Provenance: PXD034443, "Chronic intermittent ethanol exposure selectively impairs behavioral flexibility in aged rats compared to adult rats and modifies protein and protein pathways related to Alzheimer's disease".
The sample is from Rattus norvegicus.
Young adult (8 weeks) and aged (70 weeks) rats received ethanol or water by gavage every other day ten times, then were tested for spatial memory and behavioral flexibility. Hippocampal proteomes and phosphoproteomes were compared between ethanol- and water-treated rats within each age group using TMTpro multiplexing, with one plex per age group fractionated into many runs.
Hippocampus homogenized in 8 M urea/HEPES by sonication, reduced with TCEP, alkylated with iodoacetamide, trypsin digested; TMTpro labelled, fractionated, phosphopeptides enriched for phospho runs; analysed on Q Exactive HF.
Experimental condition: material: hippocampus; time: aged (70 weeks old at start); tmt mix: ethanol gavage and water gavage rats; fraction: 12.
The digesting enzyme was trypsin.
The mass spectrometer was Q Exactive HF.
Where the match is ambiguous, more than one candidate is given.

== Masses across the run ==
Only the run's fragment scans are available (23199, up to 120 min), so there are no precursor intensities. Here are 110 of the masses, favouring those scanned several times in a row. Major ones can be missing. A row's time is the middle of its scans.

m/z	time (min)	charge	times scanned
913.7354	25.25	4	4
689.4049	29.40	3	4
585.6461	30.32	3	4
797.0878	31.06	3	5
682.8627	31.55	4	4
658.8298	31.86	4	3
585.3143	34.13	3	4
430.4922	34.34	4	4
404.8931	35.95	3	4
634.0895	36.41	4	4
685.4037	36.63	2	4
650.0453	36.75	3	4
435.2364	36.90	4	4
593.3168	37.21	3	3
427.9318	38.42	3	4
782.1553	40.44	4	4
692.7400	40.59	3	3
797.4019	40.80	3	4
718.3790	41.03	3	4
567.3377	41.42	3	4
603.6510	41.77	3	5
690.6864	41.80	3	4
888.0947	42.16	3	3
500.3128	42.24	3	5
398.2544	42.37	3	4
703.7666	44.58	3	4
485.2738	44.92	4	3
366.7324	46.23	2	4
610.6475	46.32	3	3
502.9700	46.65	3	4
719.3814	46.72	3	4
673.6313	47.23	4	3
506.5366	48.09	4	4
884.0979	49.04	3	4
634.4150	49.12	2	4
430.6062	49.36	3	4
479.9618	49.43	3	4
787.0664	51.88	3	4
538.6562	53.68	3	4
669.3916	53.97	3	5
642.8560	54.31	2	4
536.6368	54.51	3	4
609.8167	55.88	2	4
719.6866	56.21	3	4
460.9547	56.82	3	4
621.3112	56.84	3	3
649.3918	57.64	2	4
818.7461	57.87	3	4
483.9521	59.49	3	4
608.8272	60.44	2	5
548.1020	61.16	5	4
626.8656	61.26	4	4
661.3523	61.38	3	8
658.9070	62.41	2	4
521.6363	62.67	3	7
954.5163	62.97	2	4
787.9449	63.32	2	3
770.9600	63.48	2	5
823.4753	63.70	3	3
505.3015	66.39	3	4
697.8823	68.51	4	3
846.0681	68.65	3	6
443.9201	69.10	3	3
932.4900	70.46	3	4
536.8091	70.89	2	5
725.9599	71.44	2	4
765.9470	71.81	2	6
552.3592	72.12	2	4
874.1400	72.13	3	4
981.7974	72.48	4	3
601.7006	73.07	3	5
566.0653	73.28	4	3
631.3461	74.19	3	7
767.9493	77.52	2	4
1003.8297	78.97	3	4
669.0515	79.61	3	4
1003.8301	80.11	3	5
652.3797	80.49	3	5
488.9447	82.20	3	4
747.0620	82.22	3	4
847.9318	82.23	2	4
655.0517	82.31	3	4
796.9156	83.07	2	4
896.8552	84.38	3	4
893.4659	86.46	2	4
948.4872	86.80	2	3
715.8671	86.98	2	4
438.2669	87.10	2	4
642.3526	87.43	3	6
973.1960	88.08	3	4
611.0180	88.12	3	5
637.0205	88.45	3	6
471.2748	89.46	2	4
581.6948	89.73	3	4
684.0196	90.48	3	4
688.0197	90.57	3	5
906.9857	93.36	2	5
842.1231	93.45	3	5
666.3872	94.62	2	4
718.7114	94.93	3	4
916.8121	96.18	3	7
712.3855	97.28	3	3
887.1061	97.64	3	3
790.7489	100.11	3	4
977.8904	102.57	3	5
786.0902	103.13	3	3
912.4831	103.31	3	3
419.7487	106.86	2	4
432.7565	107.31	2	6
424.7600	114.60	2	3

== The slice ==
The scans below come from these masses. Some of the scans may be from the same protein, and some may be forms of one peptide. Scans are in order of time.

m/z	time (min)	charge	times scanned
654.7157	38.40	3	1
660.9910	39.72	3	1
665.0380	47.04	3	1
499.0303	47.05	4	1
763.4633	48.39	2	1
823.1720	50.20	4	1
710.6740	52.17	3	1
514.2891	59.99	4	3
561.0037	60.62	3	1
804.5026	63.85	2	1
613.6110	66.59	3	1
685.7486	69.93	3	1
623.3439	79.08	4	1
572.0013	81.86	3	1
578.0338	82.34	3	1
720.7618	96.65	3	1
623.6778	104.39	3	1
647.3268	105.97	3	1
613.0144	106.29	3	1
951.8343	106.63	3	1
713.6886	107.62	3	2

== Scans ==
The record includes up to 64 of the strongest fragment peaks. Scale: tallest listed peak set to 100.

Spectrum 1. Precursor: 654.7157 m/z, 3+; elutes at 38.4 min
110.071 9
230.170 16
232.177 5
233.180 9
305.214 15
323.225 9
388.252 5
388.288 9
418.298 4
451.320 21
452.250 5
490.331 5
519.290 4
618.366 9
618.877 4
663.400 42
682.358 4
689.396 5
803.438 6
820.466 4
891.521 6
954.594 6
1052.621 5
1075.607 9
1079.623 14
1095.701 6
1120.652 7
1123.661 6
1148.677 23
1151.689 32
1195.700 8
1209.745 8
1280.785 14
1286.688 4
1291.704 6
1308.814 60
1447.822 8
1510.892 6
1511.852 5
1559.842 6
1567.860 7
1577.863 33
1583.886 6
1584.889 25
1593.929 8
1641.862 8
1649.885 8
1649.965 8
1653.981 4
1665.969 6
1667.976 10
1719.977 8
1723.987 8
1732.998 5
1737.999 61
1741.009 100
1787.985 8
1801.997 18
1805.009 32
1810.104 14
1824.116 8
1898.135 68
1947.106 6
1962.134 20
First choice: (tmtpro)-M(ox)MVANK(tmtpro)PDK(tmtpro)
Est. probability: 90%
Ions assigned: 451.32 (y1) | 663.40 (y3) | 1095.70 (y4) | 1209.75 (y5) | 1280.79 (y6) | 1510.89 (y8) | 452.25 (b1) | 682.36 (b3) | 519.29 (b2-CH4SO) | 689.40 (b4-CH4SO) | 803.44 (b5-CH4SO) | 1447.82 (b8-CH4SO) | 1962.13 (prec) | 305.21 (intact tag)

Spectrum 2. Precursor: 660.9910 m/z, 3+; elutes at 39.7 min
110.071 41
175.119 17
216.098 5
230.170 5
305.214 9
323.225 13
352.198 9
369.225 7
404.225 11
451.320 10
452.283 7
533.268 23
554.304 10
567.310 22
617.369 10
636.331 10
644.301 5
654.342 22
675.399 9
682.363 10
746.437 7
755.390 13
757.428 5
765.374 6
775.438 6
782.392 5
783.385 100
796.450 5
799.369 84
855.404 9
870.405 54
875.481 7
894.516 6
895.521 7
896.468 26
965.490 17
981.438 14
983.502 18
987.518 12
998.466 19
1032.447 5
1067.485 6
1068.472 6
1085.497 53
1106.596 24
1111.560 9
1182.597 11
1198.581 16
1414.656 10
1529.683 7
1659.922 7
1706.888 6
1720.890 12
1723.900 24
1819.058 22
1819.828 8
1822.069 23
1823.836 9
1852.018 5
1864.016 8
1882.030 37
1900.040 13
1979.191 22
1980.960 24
First choice: (tmtpro)-FDSELSQAHEETQR
Est. probability: 99%
Ions assigned: 175.12 (y1) | 404.23 (y3) | 533.27 (y4) | 799.37 (y6) | 870.41 (y7) | 998.47 (y8) | 1085.50 (y9) | 1198.58 (y10) | 1414.66 (y12) | 1529.68 (y13) | 452.28 (b1) | 567.31 (b2) | 654.34 (b3) | 783.39 (b4) | 896.47 (b5) | 983.50 (b6) | 1111.56 (b7) | 1182.60 (b8) | 644.30 (y5-H2O) | 981.44 (y8-NH3) | 1067.49 (y9-H2O) | 1068.47 (y9-NH3) | 636.33 (b3-H2O) | 765.37 (b4-H2O) | 965.49 (b6-H2O) | 755.39 (a4) | 1980.96 (prec) | 216.10 (internal SQ) | 110.07 (imm H) | 305.21 (intact tag)

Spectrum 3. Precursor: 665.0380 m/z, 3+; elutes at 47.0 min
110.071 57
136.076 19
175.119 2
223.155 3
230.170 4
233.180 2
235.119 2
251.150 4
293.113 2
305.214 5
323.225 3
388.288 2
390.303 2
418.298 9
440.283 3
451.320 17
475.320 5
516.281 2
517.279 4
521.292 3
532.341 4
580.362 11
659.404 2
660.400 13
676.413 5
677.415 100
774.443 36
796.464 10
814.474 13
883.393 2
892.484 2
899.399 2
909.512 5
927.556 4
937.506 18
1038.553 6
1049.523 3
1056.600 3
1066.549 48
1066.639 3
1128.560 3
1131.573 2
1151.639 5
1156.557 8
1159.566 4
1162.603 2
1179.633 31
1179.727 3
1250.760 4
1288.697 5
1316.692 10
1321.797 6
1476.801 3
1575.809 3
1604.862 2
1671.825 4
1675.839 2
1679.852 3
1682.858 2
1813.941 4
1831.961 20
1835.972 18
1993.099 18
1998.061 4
First choice: (tmtpro)-LGGQNYELHPEK(tmtpro)
Est. probability: 99%
Ions assigned: 451.32 (y1) | 580.36 (y2) | 677.42 (y3) | 814.47 (y4) | 927.56 (y5) | 1056.60 (y6) | 1575.81 (y11) | 418.30 (b1) | 475.32 (b2) | 532.34 (b3) | 660.40 (b4) | 774.44 (b5) | 937.51 (b6) | 1066.55 (b7) | 1179.63 (b8) | 1316.69 (b9) | 659.40 (y3-H2O) | 796.46 (y4-H2O) | 1049.52 (b7-NH3) | 1162.60 (b8-NH3) | 390.30 (a1) | 909.51 (a6) | 1038.55 (a7) | 1151.64 (a8) | 1288.70 (a9) | 1993.10 (prec) | 223.16 (internal LH-CO) | 235.12 (internal HP) | 251.15 (internal LH) | 293.11 (internal YE) | 110.07 (imm H) | 136.08 (imm Y) | 305.21 (intact tag)

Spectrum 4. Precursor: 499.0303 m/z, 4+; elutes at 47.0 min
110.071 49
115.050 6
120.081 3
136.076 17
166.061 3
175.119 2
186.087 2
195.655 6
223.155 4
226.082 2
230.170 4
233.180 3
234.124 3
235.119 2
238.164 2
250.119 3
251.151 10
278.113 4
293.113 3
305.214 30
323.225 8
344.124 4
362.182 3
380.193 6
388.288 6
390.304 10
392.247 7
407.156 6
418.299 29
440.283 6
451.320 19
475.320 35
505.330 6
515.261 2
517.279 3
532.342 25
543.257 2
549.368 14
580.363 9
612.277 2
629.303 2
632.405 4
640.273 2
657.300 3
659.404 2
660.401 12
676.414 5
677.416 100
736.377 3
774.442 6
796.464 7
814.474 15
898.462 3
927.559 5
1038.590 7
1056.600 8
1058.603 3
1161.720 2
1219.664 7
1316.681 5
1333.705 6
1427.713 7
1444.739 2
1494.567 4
The same neutral mass as scan 3, at another charge and at about the same time. The peaks in common include scan 3's b5, b9, y1, y2, y3, y4, y5 and y6.
First choice: (tmtpro)-LGGQNYELHPEK(tmtpro)
Est. probability: 99%
Ions assigned: 451.32 (y1) | 580.36 (y2) | 677.42 (y3) | 814.47 (y4) | 927.56 (y5) | 1056.60 (y6) | 1219.66 (y7) | 1333.71 (y8) | 418.30 (b1) | 475.32 (b2) | 532.34 (b3) | 660.40 (b4) | 774.44 (b5) | 1316.68 (b9) | 659.40 (y3-H2O) | 796.46 (y4-H2O) | 1038.59 (y6-H2O) | 1444.74 (y9-NH3) | 390.30 (a1) | 632.41 (a4) | 115.05 (internal GG) | 186.09 (internal GQ) | 223.16 (internal LH-CO) | 235.12 (internal HP) | 250.12 (internal NY-CO) | 251.15 (internal LH) | 278.11 (internal NY) | 293.11 (internal YE) | 362.18 (internal ELH-H2O) | 380.19 (internal ELH) | 407.16 (internal NYE) | 543.26 (internal YELH) | 110.07 (imm H) | 136.08 (imm Y) | 305.21 (intact tag)

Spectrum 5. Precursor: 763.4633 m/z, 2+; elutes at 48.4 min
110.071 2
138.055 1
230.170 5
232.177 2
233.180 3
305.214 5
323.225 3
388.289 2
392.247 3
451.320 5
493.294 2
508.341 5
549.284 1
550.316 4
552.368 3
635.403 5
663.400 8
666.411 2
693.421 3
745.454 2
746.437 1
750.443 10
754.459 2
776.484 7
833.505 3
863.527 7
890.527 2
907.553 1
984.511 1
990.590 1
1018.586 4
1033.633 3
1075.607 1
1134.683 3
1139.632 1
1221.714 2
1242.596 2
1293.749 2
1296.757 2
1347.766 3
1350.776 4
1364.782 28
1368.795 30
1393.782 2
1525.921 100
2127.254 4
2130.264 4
First choice: (tmtpro)-STGILGGQGK(tmtpro)
Est. probability: 99%
Ions assigned: 451.32 (y1) | 508.34 (y2) | 693.42 (y4) | 750.44 (y5) | 863.53 (y6) | 1033.63 (y8) | 1134.68 (y9) | 392.25 (b1) | 493.29 (b2) | 550.32 (b3) | 663.40 (b4) | 776.48 (b5) | 833.51 (b6) | 890.53 (b7) | 1018.59 (b8) | 1075.61 (b9) | 635.40 (a4) | 990.59 (a8) | 754.46 (prec-H2O 2+) | 1525.92 (prec) | 305.21 (intact tag)

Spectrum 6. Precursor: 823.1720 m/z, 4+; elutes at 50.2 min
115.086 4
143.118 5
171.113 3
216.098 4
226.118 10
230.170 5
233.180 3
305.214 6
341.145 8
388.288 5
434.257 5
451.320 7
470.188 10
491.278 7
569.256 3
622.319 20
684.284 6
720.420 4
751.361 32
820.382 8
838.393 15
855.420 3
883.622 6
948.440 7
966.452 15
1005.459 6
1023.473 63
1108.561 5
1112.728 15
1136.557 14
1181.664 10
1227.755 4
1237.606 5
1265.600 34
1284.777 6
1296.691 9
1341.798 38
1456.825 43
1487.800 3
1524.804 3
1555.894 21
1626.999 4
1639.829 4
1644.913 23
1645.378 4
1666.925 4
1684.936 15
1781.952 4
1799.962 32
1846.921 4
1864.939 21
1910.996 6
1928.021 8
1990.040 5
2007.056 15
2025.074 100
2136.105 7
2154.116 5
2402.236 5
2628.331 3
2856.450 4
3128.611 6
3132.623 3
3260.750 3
First choice: (tmtpro)-EGMESQGLEPQDEVDGGDTQK(tmtpro)K(tmtpro)
Est. probability: 99%
Ions assigned: 451.32 (y1) | 883.62 (y2) | 1112.73 (y4) | 1227.76 (y5) | 1284.78 (y6) | 1341.80 (y7) | 1456.83 (y8) | 1555.89 (y9) | 1684.94 (y10) | 1799.96 (y11) | 1928.02 (y12) | 2025.07 (y13) | 2154.12 (y14) | 434.26 (b1) | 491.28 (b2) | 622.32 (b3) | 751.36 (b4) | 838.39 (b5) | 966.45 (b6) | 1023.47 (b7) | 1136.56 (b8) | 1265.60 (b9) | 1666.93 (y10-H2O) | 1781.95 (y11-H2O) | 1911.00 (y12-NH3) | 2007.06 (y13-H2O) | 2136.11 (y14-H2O) | 820.38 (b5-H2O) | 948.44 (b6-H2O) | 1005.46 (b7-H2O) | 1108.56 (a8) | 1237.61 (a9) | 143.12 (internal GL-CO) | 171.11 (internal GL) | 216.10 (internal SQ) | 226.12 (internal PQ) | 341.15 (internal PQD) | 470.19 (internal EPQD) | 569.26 (internal PQDEV) | 684.28 (internal PQDEVD) | 305.21 (intact tag)

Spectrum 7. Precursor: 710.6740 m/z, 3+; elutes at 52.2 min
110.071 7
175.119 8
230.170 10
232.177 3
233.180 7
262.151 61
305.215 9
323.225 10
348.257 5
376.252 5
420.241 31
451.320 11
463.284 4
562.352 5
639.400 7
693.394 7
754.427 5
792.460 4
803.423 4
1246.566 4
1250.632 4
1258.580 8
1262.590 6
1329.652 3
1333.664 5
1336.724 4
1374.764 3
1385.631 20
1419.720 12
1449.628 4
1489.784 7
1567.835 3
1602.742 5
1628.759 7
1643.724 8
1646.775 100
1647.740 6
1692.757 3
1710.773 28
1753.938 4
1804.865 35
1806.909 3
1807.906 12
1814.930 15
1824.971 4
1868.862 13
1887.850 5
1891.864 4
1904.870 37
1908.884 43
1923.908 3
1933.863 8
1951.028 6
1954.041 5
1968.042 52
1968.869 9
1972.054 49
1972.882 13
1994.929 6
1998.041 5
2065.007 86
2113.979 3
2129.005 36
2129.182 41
First choice: unidentified

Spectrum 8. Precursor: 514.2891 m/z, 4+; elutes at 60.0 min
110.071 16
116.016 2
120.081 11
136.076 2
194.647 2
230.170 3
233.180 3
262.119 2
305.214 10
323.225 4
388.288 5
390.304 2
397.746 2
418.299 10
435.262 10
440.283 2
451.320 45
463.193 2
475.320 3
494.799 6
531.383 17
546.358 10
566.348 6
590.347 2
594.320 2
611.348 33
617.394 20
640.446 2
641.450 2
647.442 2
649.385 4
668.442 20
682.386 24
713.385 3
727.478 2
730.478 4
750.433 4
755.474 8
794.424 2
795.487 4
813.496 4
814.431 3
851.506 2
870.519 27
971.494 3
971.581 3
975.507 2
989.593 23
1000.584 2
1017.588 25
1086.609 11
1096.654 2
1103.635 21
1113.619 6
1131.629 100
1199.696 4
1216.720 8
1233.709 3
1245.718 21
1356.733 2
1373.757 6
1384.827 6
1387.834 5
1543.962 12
First choice: (tmtpro)-IIHSGGFNLEAC(cam)K(tmtpro)
Est. probability: 99%
Ions assigned: 451.32 (y1) | 611.35 (y2) | 682.39 (y3) | 418.30 (b1) | 531.38 (b2) | 668.44 (b3) | 755.47 (b4) | 435.26 (b6 2+) | 594.32 (y2-NH3) | 397.75 (b5-H2O 2+) | 851.51 (b6-H2O) | 390.30 (a1) | 640.45 (a3) | 727.48 (a4) | 262.12 (internal GGF) | 110.07 (imm H) | 120.08 (imm F) | 305.21 (intact tag)

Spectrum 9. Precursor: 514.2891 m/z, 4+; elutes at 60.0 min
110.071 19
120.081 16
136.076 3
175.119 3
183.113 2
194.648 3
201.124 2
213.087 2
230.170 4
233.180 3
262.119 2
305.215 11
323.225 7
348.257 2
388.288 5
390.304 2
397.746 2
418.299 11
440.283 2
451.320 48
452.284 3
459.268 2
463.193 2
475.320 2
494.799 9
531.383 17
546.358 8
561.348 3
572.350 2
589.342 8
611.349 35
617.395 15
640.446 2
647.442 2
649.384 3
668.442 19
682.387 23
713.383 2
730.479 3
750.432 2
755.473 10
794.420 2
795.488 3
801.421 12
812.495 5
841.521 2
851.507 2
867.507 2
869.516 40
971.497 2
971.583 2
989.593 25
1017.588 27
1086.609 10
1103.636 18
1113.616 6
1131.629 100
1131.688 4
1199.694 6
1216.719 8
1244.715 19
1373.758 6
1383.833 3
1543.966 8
Same precursor as scan 8 and at about the same time. The peaks in common include scan 8's b1, b2, b3, b4, y1, y2 and y3.
First choice: (tmtpro)-IIHSGGFNLEAC(cam)K(tmtpro)
Est. probability: 99%
Ions assigned: 451.32 (y1) | 611.35 (y2) | 682.39 (y3) | 418.30 (b1) | 531.38 (b2) | 668.44 (b3) | 755.47 (b4) | 812.50 (b5) | 869.52 (b6) | 397.75 (b5-H2O 2+) | 851.51 (b6-H2O) | 390.30 (a1) | 640.45 (a3) | 841.52 (a6) | 262.12 (internal FN) | 110.07 (imm H) | 120.08 (imm F) | 305.22 (intact tag)

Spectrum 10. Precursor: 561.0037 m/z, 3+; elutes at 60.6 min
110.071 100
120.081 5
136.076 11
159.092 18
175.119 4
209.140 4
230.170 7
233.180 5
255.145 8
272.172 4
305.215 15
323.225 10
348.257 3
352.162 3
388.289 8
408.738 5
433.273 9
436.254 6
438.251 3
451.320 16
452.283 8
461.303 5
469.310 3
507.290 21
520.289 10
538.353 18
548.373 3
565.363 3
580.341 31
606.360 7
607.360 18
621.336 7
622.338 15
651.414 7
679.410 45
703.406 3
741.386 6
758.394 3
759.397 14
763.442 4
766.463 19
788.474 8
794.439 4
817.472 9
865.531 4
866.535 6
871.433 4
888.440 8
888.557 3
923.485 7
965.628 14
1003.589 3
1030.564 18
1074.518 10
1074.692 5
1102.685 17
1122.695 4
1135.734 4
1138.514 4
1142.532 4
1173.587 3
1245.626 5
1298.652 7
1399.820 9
First choice: (tmtpro)-FQVHVDISK(tmtpro)
Est. probability: 99%
Ions assigned: 451.32 (y1) | 538.35 (y2) | 766.46 (y4) | 865.53 (y5) | 433.27 (y5 2+) | 452.28 (b1) | 580.34 (b2) | 679.41 (b3) | 408.74 (b4 2+) | 1030.56 (b6) | 606.36 (y8-H2O 2+) | 651.41 (a3) | 352.16 (internal HVD) | 110.07 (imm H) | 120.08 (imm F) | 305.22 (intact tag)

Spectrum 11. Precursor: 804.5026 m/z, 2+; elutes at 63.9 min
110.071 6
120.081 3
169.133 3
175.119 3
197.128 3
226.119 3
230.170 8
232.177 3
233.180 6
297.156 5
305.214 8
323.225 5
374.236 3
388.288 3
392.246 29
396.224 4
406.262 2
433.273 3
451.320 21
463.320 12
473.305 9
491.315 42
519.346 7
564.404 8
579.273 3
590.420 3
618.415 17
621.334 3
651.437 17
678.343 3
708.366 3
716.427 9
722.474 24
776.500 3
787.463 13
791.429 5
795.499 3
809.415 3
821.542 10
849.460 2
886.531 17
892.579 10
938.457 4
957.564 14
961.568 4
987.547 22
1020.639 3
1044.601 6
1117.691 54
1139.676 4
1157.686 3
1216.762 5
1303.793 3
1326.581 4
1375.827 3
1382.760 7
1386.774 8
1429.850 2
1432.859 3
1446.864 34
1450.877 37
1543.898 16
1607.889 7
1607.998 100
First choice: (tmtpro)-SVPQAVASLK(tmtpro)
Est. probability: 99%
Ions assigned: 451.32 (y1) | 564.40 (y2) | 651.44 (y3) | 722.47 (y4) | 821.54 (y5) | 892.58 (y6) | 1020.64 (y7) | 1117.69 (y8) | 1216.76 (y9) | 392.25 (b1) | 491.32 (b2) | 716.43 (b4) | 787.46 (b5) | 886.53 (b6) | 957.56 (b7) | 1044.60 (b8) | 1157.69 (b9) | 473.31 (b2-H2O) | 1139.68 (b9-H2O) | 463.32 (a2) | 795.50 (prec-H2O 2+) | 1608.00 (prec) | 169.13 (internal VP-CO) | 197.13 (internal VP) | 226.12 (internal PQ) | 297.16 (internal PQA) | 396.22 (internal VPQA) | 305.21 (intact tag)

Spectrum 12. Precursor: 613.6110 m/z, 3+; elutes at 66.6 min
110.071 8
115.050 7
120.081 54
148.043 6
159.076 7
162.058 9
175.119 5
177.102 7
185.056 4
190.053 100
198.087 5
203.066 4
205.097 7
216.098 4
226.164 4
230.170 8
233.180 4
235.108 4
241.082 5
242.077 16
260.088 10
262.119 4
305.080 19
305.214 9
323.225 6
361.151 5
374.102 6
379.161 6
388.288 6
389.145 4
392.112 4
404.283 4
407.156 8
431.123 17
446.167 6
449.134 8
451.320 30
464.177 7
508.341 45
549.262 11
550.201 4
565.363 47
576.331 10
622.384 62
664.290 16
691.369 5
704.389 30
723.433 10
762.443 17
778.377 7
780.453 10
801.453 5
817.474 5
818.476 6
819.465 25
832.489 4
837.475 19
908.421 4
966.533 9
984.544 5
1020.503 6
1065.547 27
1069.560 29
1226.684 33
First choice: (ac)-M(ox)DSGFGSDFGGTGGGK(tmtpro)
Est. probability: 99%
Ions assigned: 451.32 (y1) | 226.16 (y1 2+) | 508.34 (y2) | 565.36 (y3) | 622.38 (y4) | 723.43 (y5) | 780.45 (y6) | 837.48 (y7) | 984.54 (y8) | 190.05 (b1) | 305.08 (b2) | 392.11 (b3) | 449.13 (b4) | 762.44 (y6-H2O) | 819.47 (y7-H2O) | 966.53 (y8-H2O) | 241.08 (b2-CH4SO) | 374.10 (b3-H2O) | 431.12 (b4-H2O) | 162.06 (a1) | 115.05 (internal GG) | 159.08 (internal GT) | 177.10 (internal GF-CO) | 185.06 (internal DS-H2O) | 198.09 (internal GGT-H2O) | 203.07 (internal DS) | 205.10 (internal GF) | 216.10 (internal GGT) | 242.08 (internal DSG-H2O) | 260.09 (internal DSG) | 262.12 (internal GFG) | 407.16 (internal DSGF) | 120.08 (imm F) | 305.21 (intact tag)

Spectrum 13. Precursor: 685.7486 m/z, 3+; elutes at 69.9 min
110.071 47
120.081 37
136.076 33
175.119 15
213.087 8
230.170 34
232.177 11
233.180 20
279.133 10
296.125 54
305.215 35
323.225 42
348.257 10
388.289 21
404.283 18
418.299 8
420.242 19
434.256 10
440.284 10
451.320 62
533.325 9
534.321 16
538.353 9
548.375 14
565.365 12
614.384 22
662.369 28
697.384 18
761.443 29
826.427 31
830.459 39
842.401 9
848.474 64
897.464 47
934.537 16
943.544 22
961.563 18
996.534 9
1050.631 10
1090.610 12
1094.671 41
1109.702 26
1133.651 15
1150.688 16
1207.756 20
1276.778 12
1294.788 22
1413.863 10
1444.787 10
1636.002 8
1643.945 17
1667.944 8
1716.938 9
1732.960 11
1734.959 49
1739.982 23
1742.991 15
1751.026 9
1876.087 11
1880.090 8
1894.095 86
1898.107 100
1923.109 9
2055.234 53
First choice: (tmtpro)-DK(tmtpro)LELSFYK(tmtpro)
Est. probability: 98%
Ions assigned: 451.32 (y1) | 614.38 (y2) | 961.56 (y5) | 1090.61 (y6) | 1636.00 (y8) | 420.24 (b1) | 1094.67 (b4) | 1207.76 (b5) | 1294.79 (b6) | 1276.78 (b6-H2O) | 2055.23 (prec) | 120.08 (imm F) | 136.08 (imm Y) | 305.22 (intact tag)

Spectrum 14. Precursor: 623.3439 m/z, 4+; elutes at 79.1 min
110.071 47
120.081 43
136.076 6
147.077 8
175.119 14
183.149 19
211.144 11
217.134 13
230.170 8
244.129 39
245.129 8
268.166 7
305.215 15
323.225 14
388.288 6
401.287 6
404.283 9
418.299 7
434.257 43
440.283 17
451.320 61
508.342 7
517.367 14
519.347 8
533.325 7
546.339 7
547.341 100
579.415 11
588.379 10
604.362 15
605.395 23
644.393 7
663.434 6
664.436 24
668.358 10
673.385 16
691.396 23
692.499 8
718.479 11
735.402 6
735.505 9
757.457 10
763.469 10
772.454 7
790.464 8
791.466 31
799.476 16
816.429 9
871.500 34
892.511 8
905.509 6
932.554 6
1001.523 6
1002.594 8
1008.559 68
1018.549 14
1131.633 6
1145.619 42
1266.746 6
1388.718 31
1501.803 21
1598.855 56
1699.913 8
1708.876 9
First choice: (tmtpro)-ELPFTPLGWHHNNLELLR
Est. probability: 99%
Ions assigned: 175.12 (y1) | 401.29 (y3) | 757.46 (y6) | 871.50 (y7) | 1008.56 (y8) | 1145.62 (y9) | 1388.72 (y11) | 1501.80 (y12) | 1598.86 (y13) | 1699.91 (y14) | 434.26 (b1) | 547.34 (b2) | 644.39 (b3) | 791.47 (b4) | 892.51 (b5) | 519.35 (a2) | 763.47 (a4) | 183.15 (internal LP-CO) | 211.14 (internal LP) | 217.13 (internal PF-CO) | 245.13 (internal PF) | 268.17 (internal PLG) | 110.07 (imm H) | 120.08 (imm F) | 305.22 (intact tag)

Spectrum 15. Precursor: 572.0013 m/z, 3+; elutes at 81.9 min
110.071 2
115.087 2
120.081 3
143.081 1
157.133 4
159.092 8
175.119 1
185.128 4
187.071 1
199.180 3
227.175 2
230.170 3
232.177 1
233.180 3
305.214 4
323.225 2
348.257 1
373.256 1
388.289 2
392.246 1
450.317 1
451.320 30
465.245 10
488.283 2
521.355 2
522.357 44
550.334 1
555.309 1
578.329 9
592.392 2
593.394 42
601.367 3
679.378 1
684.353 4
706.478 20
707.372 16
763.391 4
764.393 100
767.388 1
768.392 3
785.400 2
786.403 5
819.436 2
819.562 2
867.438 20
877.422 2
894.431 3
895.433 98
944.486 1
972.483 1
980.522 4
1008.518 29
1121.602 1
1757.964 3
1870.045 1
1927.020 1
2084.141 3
First choice: (tmtpro)-C(cam)LEGMILAAK(tmtpro)
Est. probability: 99%
Ions assigned: 451.32 (y1) | 522.36 (y2) | 593.39 (y3) | 706.48 (y4) | 819.56 (y5) | 465.25 (b1) | 578.33 (b2) | 707.37 (b3) | 764.39 (b4) | 895.43 (b5) | 1008.52 (b6) | 1121.60 (b7) | 877.42 (b5-H2O) | 550.33 (a2) | 679.38 (a3) | 867.44 (a5) | 980.52 (a6) | 115.09 (internal AA-CO) | 143.08 (internal AA) | 157.13 (internal LA-CO) | 185.13 (internal LA) | 187.07 (internal EG) | 199.18 (internal IL-CO) | 227.18 (internal IL) | 305.21 (intact tag)

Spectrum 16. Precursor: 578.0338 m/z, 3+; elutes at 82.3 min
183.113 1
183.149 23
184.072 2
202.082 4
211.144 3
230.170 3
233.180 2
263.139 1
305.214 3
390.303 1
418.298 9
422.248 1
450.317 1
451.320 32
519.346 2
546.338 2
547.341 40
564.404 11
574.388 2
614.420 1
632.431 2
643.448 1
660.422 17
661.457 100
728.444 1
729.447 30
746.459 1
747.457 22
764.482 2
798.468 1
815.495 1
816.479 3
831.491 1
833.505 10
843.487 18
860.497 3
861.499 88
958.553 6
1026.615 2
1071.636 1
First choice: (tmtpro)-LEISNPIPIK(tmtpro)
Est. probability: 99%
Ions assigned: 451.32 (y1) | 564.40 (y2) | 661.46 (y3) | 418.30 (b1) | 547.34 (b2) | 660.42 (b3) | 747.46 (b4) | 861.50 (b5) | 958.55 (b6) | 1071.64 (b7) | 643.45 (y3-H2O) | 729.45 (b4-H2O) | 843.49 (b5-H2O) | 390.30 (a1) | 519.35 (a2) | 632.43 (a3) | 833.51 (a5) | 183.15 (internal PI-CO) | 184.07 (internal SN-H2O) | 202.08 (internal SN) | 211.14 (internal PI) | 305.21 (intact tag)

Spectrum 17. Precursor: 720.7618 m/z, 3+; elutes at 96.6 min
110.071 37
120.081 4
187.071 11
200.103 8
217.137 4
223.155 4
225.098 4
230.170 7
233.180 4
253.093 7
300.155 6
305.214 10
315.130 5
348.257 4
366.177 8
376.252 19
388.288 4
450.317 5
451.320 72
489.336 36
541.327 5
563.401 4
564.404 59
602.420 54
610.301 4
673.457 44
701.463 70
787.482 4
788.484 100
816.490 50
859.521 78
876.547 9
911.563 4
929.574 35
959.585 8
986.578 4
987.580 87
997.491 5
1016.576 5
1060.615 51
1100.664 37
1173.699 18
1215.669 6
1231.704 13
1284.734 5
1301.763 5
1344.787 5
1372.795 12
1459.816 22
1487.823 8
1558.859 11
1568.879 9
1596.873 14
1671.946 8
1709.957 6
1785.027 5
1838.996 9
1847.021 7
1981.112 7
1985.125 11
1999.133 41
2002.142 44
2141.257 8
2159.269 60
First choice: (tmtpro)-ALLADAQIMLDHLK(tmtpro)
Est. probability: 99%
Ions assigned: 451.32 (y1) | 564.40 (y2) | 701.46 (y3) | 816.49 (y4) | 929.57 (y5) | 1060.62 (y6) | 1173.70 (y7) | 1301.76 (y8) | 1372.80 (y9) | 1487.82 (y10) | 1558.86 (y11) | 1671.95 (y12) | 1785.03 (y13) | 376.25 (b1) | 489.34 (b2) | 602.42 (b3) | 673.46 (b4) | 788.48 (b5) | 859.52 (b6) | 987.58 (b7) | 1100.66 (b8) | 1231.70 (b9) | 1344.79 (b10) | 1459.82 (b11) | 1596.87 (b12) | 1709.96 (b13) | 911.56 (y5-H2O) | 1284.73 (y8-NH3) | 348.26 (a1) | 959.59 (a7) | 1568.88 (a12) | 187.07 (internal AD) | 200.10 (internal AQ) | 225.10 (internal DH-CO) | 253.09 (internal DH) | 300.16 (internal LAD) | 315.13 (internal DAQ) | 366.18 (internal LDH) | 110.07 (imm H) | 305.21 (intact tag)

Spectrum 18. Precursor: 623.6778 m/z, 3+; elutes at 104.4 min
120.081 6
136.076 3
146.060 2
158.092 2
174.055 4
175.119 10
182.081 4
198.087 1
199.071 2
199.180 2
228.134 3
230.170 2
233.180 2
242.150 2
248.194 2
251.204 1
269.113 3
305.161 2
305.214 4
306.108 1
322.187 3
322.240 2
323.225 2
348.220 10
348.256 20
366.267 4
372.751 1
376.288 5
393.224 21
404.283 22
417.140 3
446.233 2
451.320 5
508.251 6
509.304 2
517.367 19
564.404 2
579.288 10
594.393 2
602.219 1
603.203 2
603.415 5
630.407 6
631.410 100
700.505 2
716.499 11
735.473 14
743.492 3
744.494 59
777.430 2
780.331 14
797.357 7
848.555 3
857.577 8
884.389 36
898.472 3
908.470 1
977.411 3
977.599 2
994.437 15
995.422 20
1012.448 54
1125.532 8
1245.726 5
First choice: (tmtpro)-VLNLIQSW(diox)ADAFR
Est. probability: 90%
Ions assigned: 175.12 (y1) | 322.19 (y2) | 393.22 (y3) | 508.25 (y4) | 579.29 (y5) | 797.36 (y6) | 884.39 (y7) | 1012.45 (y8) | 1125.53 (y9) | 404.28 (b1) | 517.37 (b2) | 631.41 (b3) | 744.49 (b4) | 857.58 (b5) | 158.09 (y1-NH3) | 305.16 (y2-NH3) | 780.33 (y6-NH3) | 994.44 (y8-H2O) | 995.42 (y8-NH3) | 376.29 (a1) | 603.42 (a3) | 716.50 (a4) | 228.13 (internal LN) | 242.15 (internal IQ) | 306.11 (internal SW(diox)) | 120.08 (imm F) | 305.21 (intact tag)

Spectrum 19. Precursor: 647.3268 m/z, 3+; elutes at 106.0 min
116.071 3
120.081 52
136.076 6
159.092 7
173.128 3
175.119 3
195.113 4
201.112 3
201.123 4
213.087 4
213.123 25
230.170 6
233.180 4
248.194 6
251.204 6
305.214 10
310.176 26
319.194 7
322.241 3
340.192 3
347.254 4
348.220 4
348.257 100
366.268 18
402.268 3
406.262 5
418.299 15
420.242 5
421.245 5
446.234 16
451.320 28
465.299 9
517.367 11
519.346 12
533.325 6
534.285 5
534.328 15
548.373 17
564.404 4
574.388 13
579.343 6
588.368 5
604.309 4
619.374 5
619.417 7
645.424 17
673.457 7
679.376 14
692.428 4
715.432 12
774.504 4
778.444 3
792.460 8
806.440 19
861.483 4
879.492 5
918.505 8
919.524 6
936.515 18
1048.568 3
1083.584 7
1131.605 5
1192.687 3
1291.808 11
First choice: (tmtpro)-TIC(cam)LSGFMGMDIPPP
Est. probability: 99%
Ions assigned: 116.07 (y1) | 213.12 (y2) | 310.18 (y3) | 406.26 (b1) | 519.35 (b2) | 679.38 (b3) | 792.46 (b4) | 879.49 (b5) | 936.52 (b6) | 1083.58 (b7) | 195.11 (y2-H2O) | 861.48 (b5-H2O) | 918.51 (b6-H2O) | 120.08 (imm F) | 305.21 (intact tag)

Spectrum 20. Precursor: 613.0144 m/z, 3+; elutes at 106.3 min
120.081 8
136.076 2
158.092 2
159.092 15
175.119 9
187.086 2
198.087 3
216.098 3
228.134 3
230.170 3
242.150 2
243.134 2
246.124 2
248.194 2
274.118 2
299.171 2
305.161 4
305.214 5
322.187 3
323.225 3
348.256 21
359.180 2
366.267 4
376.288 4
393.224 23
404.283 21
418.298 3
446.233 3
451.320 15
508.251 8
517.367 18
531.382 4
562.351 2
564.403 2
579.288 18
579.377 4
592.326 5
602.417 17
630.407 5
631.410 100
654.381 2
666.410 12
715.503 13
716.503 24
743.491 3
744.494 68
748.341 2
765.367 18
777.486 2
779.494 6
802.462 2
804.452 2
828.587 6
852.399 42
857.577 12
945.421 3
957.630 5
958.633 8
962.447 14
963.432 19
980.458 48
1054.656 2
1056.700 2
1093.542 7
Compared with scan 18, this peptide measures about 31.99 Da lighter. The peaks in common include scan 18's b3, b4, b5, y1, y2, y3, y4 and y5. Moved by the same mass: that scan's y6 to 765.37, y7 to 852.40, y8 to 980.46, y9 to 1093.54.
First choice: (tmtpro)-VLNLIQSWADAFR
Est. probability: 99%
Ions assigned: 175.12 (y1) | 322.19 (y2) | 393.22 (y3) | 508.25 (y4) | 579.29 (y5) | 765.37 (y6) | 852.40 (y7) | 980.46 (y8) | 1093.54 (y9) | 404.28 (b1) | 517.37 (b2) | 631.41 (b3) | 744.49 (b4) | 857.58 (b5) | 158.09 (y1-NH3) | 305.16 (y2-NH3) | 748.34 (y6-NH3) | 962.45 (y8-H2O) | 963.43 (y8-NH3) | 1054.66 (b7-H2O) | 376.29 (a1) | 716.50 (a4) | 198.09 (internal QS-H2O) | 216.10 (internal QS) | 228.13 (internal LN) | 242.15 (internal IQ) | 246.12 (internal SW-CO) | 274.12 (internal SW) | 120.08 (imm F) | 159.09 (imm W) | 305.21 (intact tag)

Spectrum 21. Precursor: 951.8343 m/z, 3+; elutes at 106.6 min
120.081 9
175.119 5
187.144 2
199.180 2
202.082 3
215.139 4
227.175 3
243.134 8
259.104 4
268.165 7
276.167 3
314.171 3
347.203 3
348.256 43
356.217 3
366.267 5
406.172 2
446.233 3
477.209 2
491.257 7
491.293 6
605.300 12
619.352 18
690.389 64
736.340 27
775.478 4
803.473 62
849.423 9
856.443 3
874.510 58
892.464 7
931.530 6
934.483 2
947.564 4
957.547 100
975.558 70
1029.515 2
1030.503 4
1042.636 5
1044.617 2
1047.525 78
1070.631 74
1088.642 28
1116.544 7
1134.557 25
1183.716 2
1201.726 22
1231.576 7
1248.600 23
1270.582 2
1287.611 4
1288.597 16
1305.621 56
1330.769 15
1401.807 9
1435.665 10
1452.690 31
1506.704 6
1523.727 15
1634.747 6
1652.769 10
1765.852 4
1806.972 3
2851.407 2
First choice: (tmtpro)-WQALATLLEAFGNSPTIMNGSATR
Est. probability: 99%
Ions assigned: 175.12 (y1) | 276.17 (y2) | 347.20 (y3) | 491.26 (y5) | 605.30 (y6) | 736.34 (y7) | 849.42 (y8) | 1047.53 (y10) | 1134.56 (y11) | 1248.60 (y12) | 1305.62 (y13) | 1452.69 (y14) | 1523.73 (y15) | 1652.77 (y16) | 1765.85 (y17) | 491.29 (b1) | 619.35 (b2) | 690.39 (b3) | 803.47 (b4) | 874.51 (b5) | 975.56 (b6) | 1088.64 (b7) | 1201.73 (b8) | 1330.77 (b9) | 1401.81 (b10) | 1806.97 (b14) | 1029.52 (y10-H2O) | 1030.50 (y10-NH3) | 1116.54 (y11-H2O) | 1231.58 (y12-NH3) | 1287.61 (y13-H2O) | 1288.60 (y13-NH3) | 1435.67 (y14-NH3) | 1506.70 (y15-NH3) | 1634.75 (y16-H2O) | 957.55 (b6-H2O) | 1070.63 (b7-H2O) | 1183.72 (b8-H2O) | 775.48 (a4) | 947.56 (a6) | 187.14 (internal TL-CO) | 199.18 (internal LL-CO) | 202.08 (internal NS) | 215.14 (internal TL) | 227.18 (internal LL) | 243.13 (internal LE) | 259.10 (internal GNS) | 314.17 (internal LEA) | 356.22 (internal LLE) | 406.17 (internal FGNS) | 120.08 (imm F)

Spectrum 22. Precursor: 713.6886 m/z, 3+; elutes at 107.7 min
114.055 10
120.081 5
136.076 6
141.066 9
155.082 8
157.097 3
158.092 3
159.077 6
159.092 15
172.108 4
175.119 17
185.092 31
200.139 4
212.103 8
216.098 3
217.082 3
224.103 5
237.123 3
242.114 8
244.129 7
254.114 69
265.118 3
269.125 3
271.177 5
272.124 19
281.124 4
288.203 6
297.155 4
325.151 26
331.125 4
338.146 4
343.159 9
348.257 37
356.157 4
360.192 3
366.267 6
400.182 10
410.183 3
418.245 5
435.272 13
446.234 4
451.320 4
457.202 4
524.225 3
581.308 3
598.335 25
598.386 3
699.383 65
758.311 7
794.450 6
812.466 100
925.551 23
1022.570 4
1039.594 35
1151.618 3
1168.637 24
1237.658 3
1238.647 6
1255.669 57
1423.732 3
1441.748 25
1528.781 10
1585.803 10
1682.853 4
First choice: (ac)-AASAGGPGSWSENILTYFLR
Est. probability: 99%
Ions assigned: 175.12 (y1) | 288.20 (y2) | 435.27 (y3) | 598.34 (y4) | 699.38 (y5) | 812.47 (y6) | 925.55 (y7) | 1039.59 (y8) | 1168.64 (y9) | 1255.67 (y10) | 1441.75 (y11) | 1528.78 (y12) | 1585.80 (y13) | 1682.85 (y14) | 114.06 (b1) | 185.09 (b2) | 272.12 (b3) | 343.16 (b4) | 400.18 (b5) | 457.20 (b6) | 158.09 (y1-NH3) | 271.18 (y2-NH3) | 418.25 (y3-NH3) | 581.31 (y4-NH3) | 794.45 (y6-H2O) | 1022.57 (y8-NH3) | 1151.62 (y9-NH3) | 1237.66 (y10-H2O) | 1238.65 (y10-NH3) | 1423.73 (y11-H2O) | 254.11 (b3-H2O) | 325.15 (b4-H2O) | 157.10 (a2) | 244.13 (a3) | 141.07 (internal AS-H2O) | 155.08 (internal GP) | 159.08 (internal AS) | 212.10 (internal GGP) | 216.10 (internal SAG) | 217.08 (internal SE) | 224.10 (internal PGS-H2O) | 237.12 (internal TY-CO) | 242.11 (internal PGS) | 265.12 (internal TY) | 269.13 (internal GGPG) | 331.13 (internal SEN) | 120.08 (imm F) | 136.08 (imm Y) | 159.09 (imm W)

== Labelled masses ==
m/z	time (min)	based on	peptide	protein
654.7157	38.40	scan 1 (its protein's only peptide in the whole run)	(tmtpro)-M(ox)MVANK(tmtpro)PDK(tmtpro)	Snx2 (rests on one peptide)
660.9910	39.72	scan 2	(tmtpro)-FDSELSQAHEETQR	Myo18a
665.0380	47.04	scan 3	(tmtpro)-LGGQNYELHPEK(tmtpro)	Ctsd
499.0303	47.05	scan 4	(tmtpro)-LGGQNYELHPEK(tmtpro)	Ctsd
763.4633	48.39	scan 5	(tmtpro)-STGILGGQGK(tmtpro)	Pikfyve
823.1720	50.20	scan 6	(tmtpro)-EGMESQGLEPQDEVDGGDTQK(tmtpro)K(tmtpro)	Pikfyve
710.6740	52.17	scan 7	unassigned	-
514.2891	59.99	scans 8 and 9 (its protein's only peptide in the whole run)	(tmtpro)-IIHSGGFNLEAC(cam)K(tmtpro)	Gnaz (rests on one peptide)
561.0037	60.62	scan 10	(tmtpro)-FQVHVDISK(tmtpro)	Nmi
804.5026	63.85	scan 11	(tmtpro)-SVPQAVASLK(tmtpro)	Pikfyve
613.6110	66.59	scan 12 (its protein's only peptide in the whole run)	(ac)-M(ox)DSGFGSDFGGTGGGK(tmtpro)	Timm13 (rests on one peptide)
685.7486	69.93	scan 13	(tmtpro)-DK(tmtpro)LELSFYK(tmtpro)	Nmi
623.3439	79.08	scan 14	(tmtpro)-ELPFTPLGWHHNNLELLR	Pikfyve
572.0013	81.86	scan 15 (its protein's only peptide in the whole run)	(tmtpro)-C(cam)LEGMILAAK(tmtpro)	Fnbp1l (rests on one peptide)
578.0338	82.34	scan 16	(tmtpro)-LEISNPIPIK(tmtpro)	Myo18a
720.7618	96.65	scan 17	(tmtpro)-ALLADAQIMLDHLK(tmtpro)	Myo18a
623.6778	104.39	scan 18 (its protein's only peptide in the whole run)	(tmtpro)-VLNLIQSW(diox)ADAFR	Tom1 (rests on one peptide)
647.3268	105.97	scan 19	(tmtpro)-TIC(cam)LSGFMGMDIPPP	Ctsd
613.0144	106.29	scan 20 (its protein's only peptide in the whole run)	(tmtpro)-VLNLIQSWADAFR	Tom1 (rests on one peptide)
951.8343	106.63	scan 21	(tmtpro)-WQALATLLEAFGNSPTIMNGSATR	Myo18a
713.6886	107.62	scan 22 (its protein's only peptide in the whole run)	(ac)-AASAGGPGSWSENILTYFLR	Fam151b (rests on one peptide)

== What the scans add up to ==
- Scans 2, 16, 17 and 21: 4 peptides of Unconventional myosin-XVIIIa (Myo18a, D3ZFD0). These scans cover residues 60-69, 532-555, 1453-1466 and 1653-1666 of its 2044 residues.
- Scans 3, 4 and 19: 2 peptides of Cathepsin D (Ctsd, P24268). These scans cover residues 337-348 and 359-373 of its 407 residues.
- Scans 5, 6, 11 and 14: 4 peptides of 1-phosphatidylinositol 3-phosphate 5-kinase (Pikfyve, A0A8I5YBG1). These scans cover residues 611-628, 977-986, 1812-1833 and 2084-2093 of its 2129 residues.
- Scans 10 and 13: 2 peptides of N-myc (and STAT) interactor (Nmi, A0ABK0L347). These scans cover residues 146-154 and 173-181 of its 324 residues.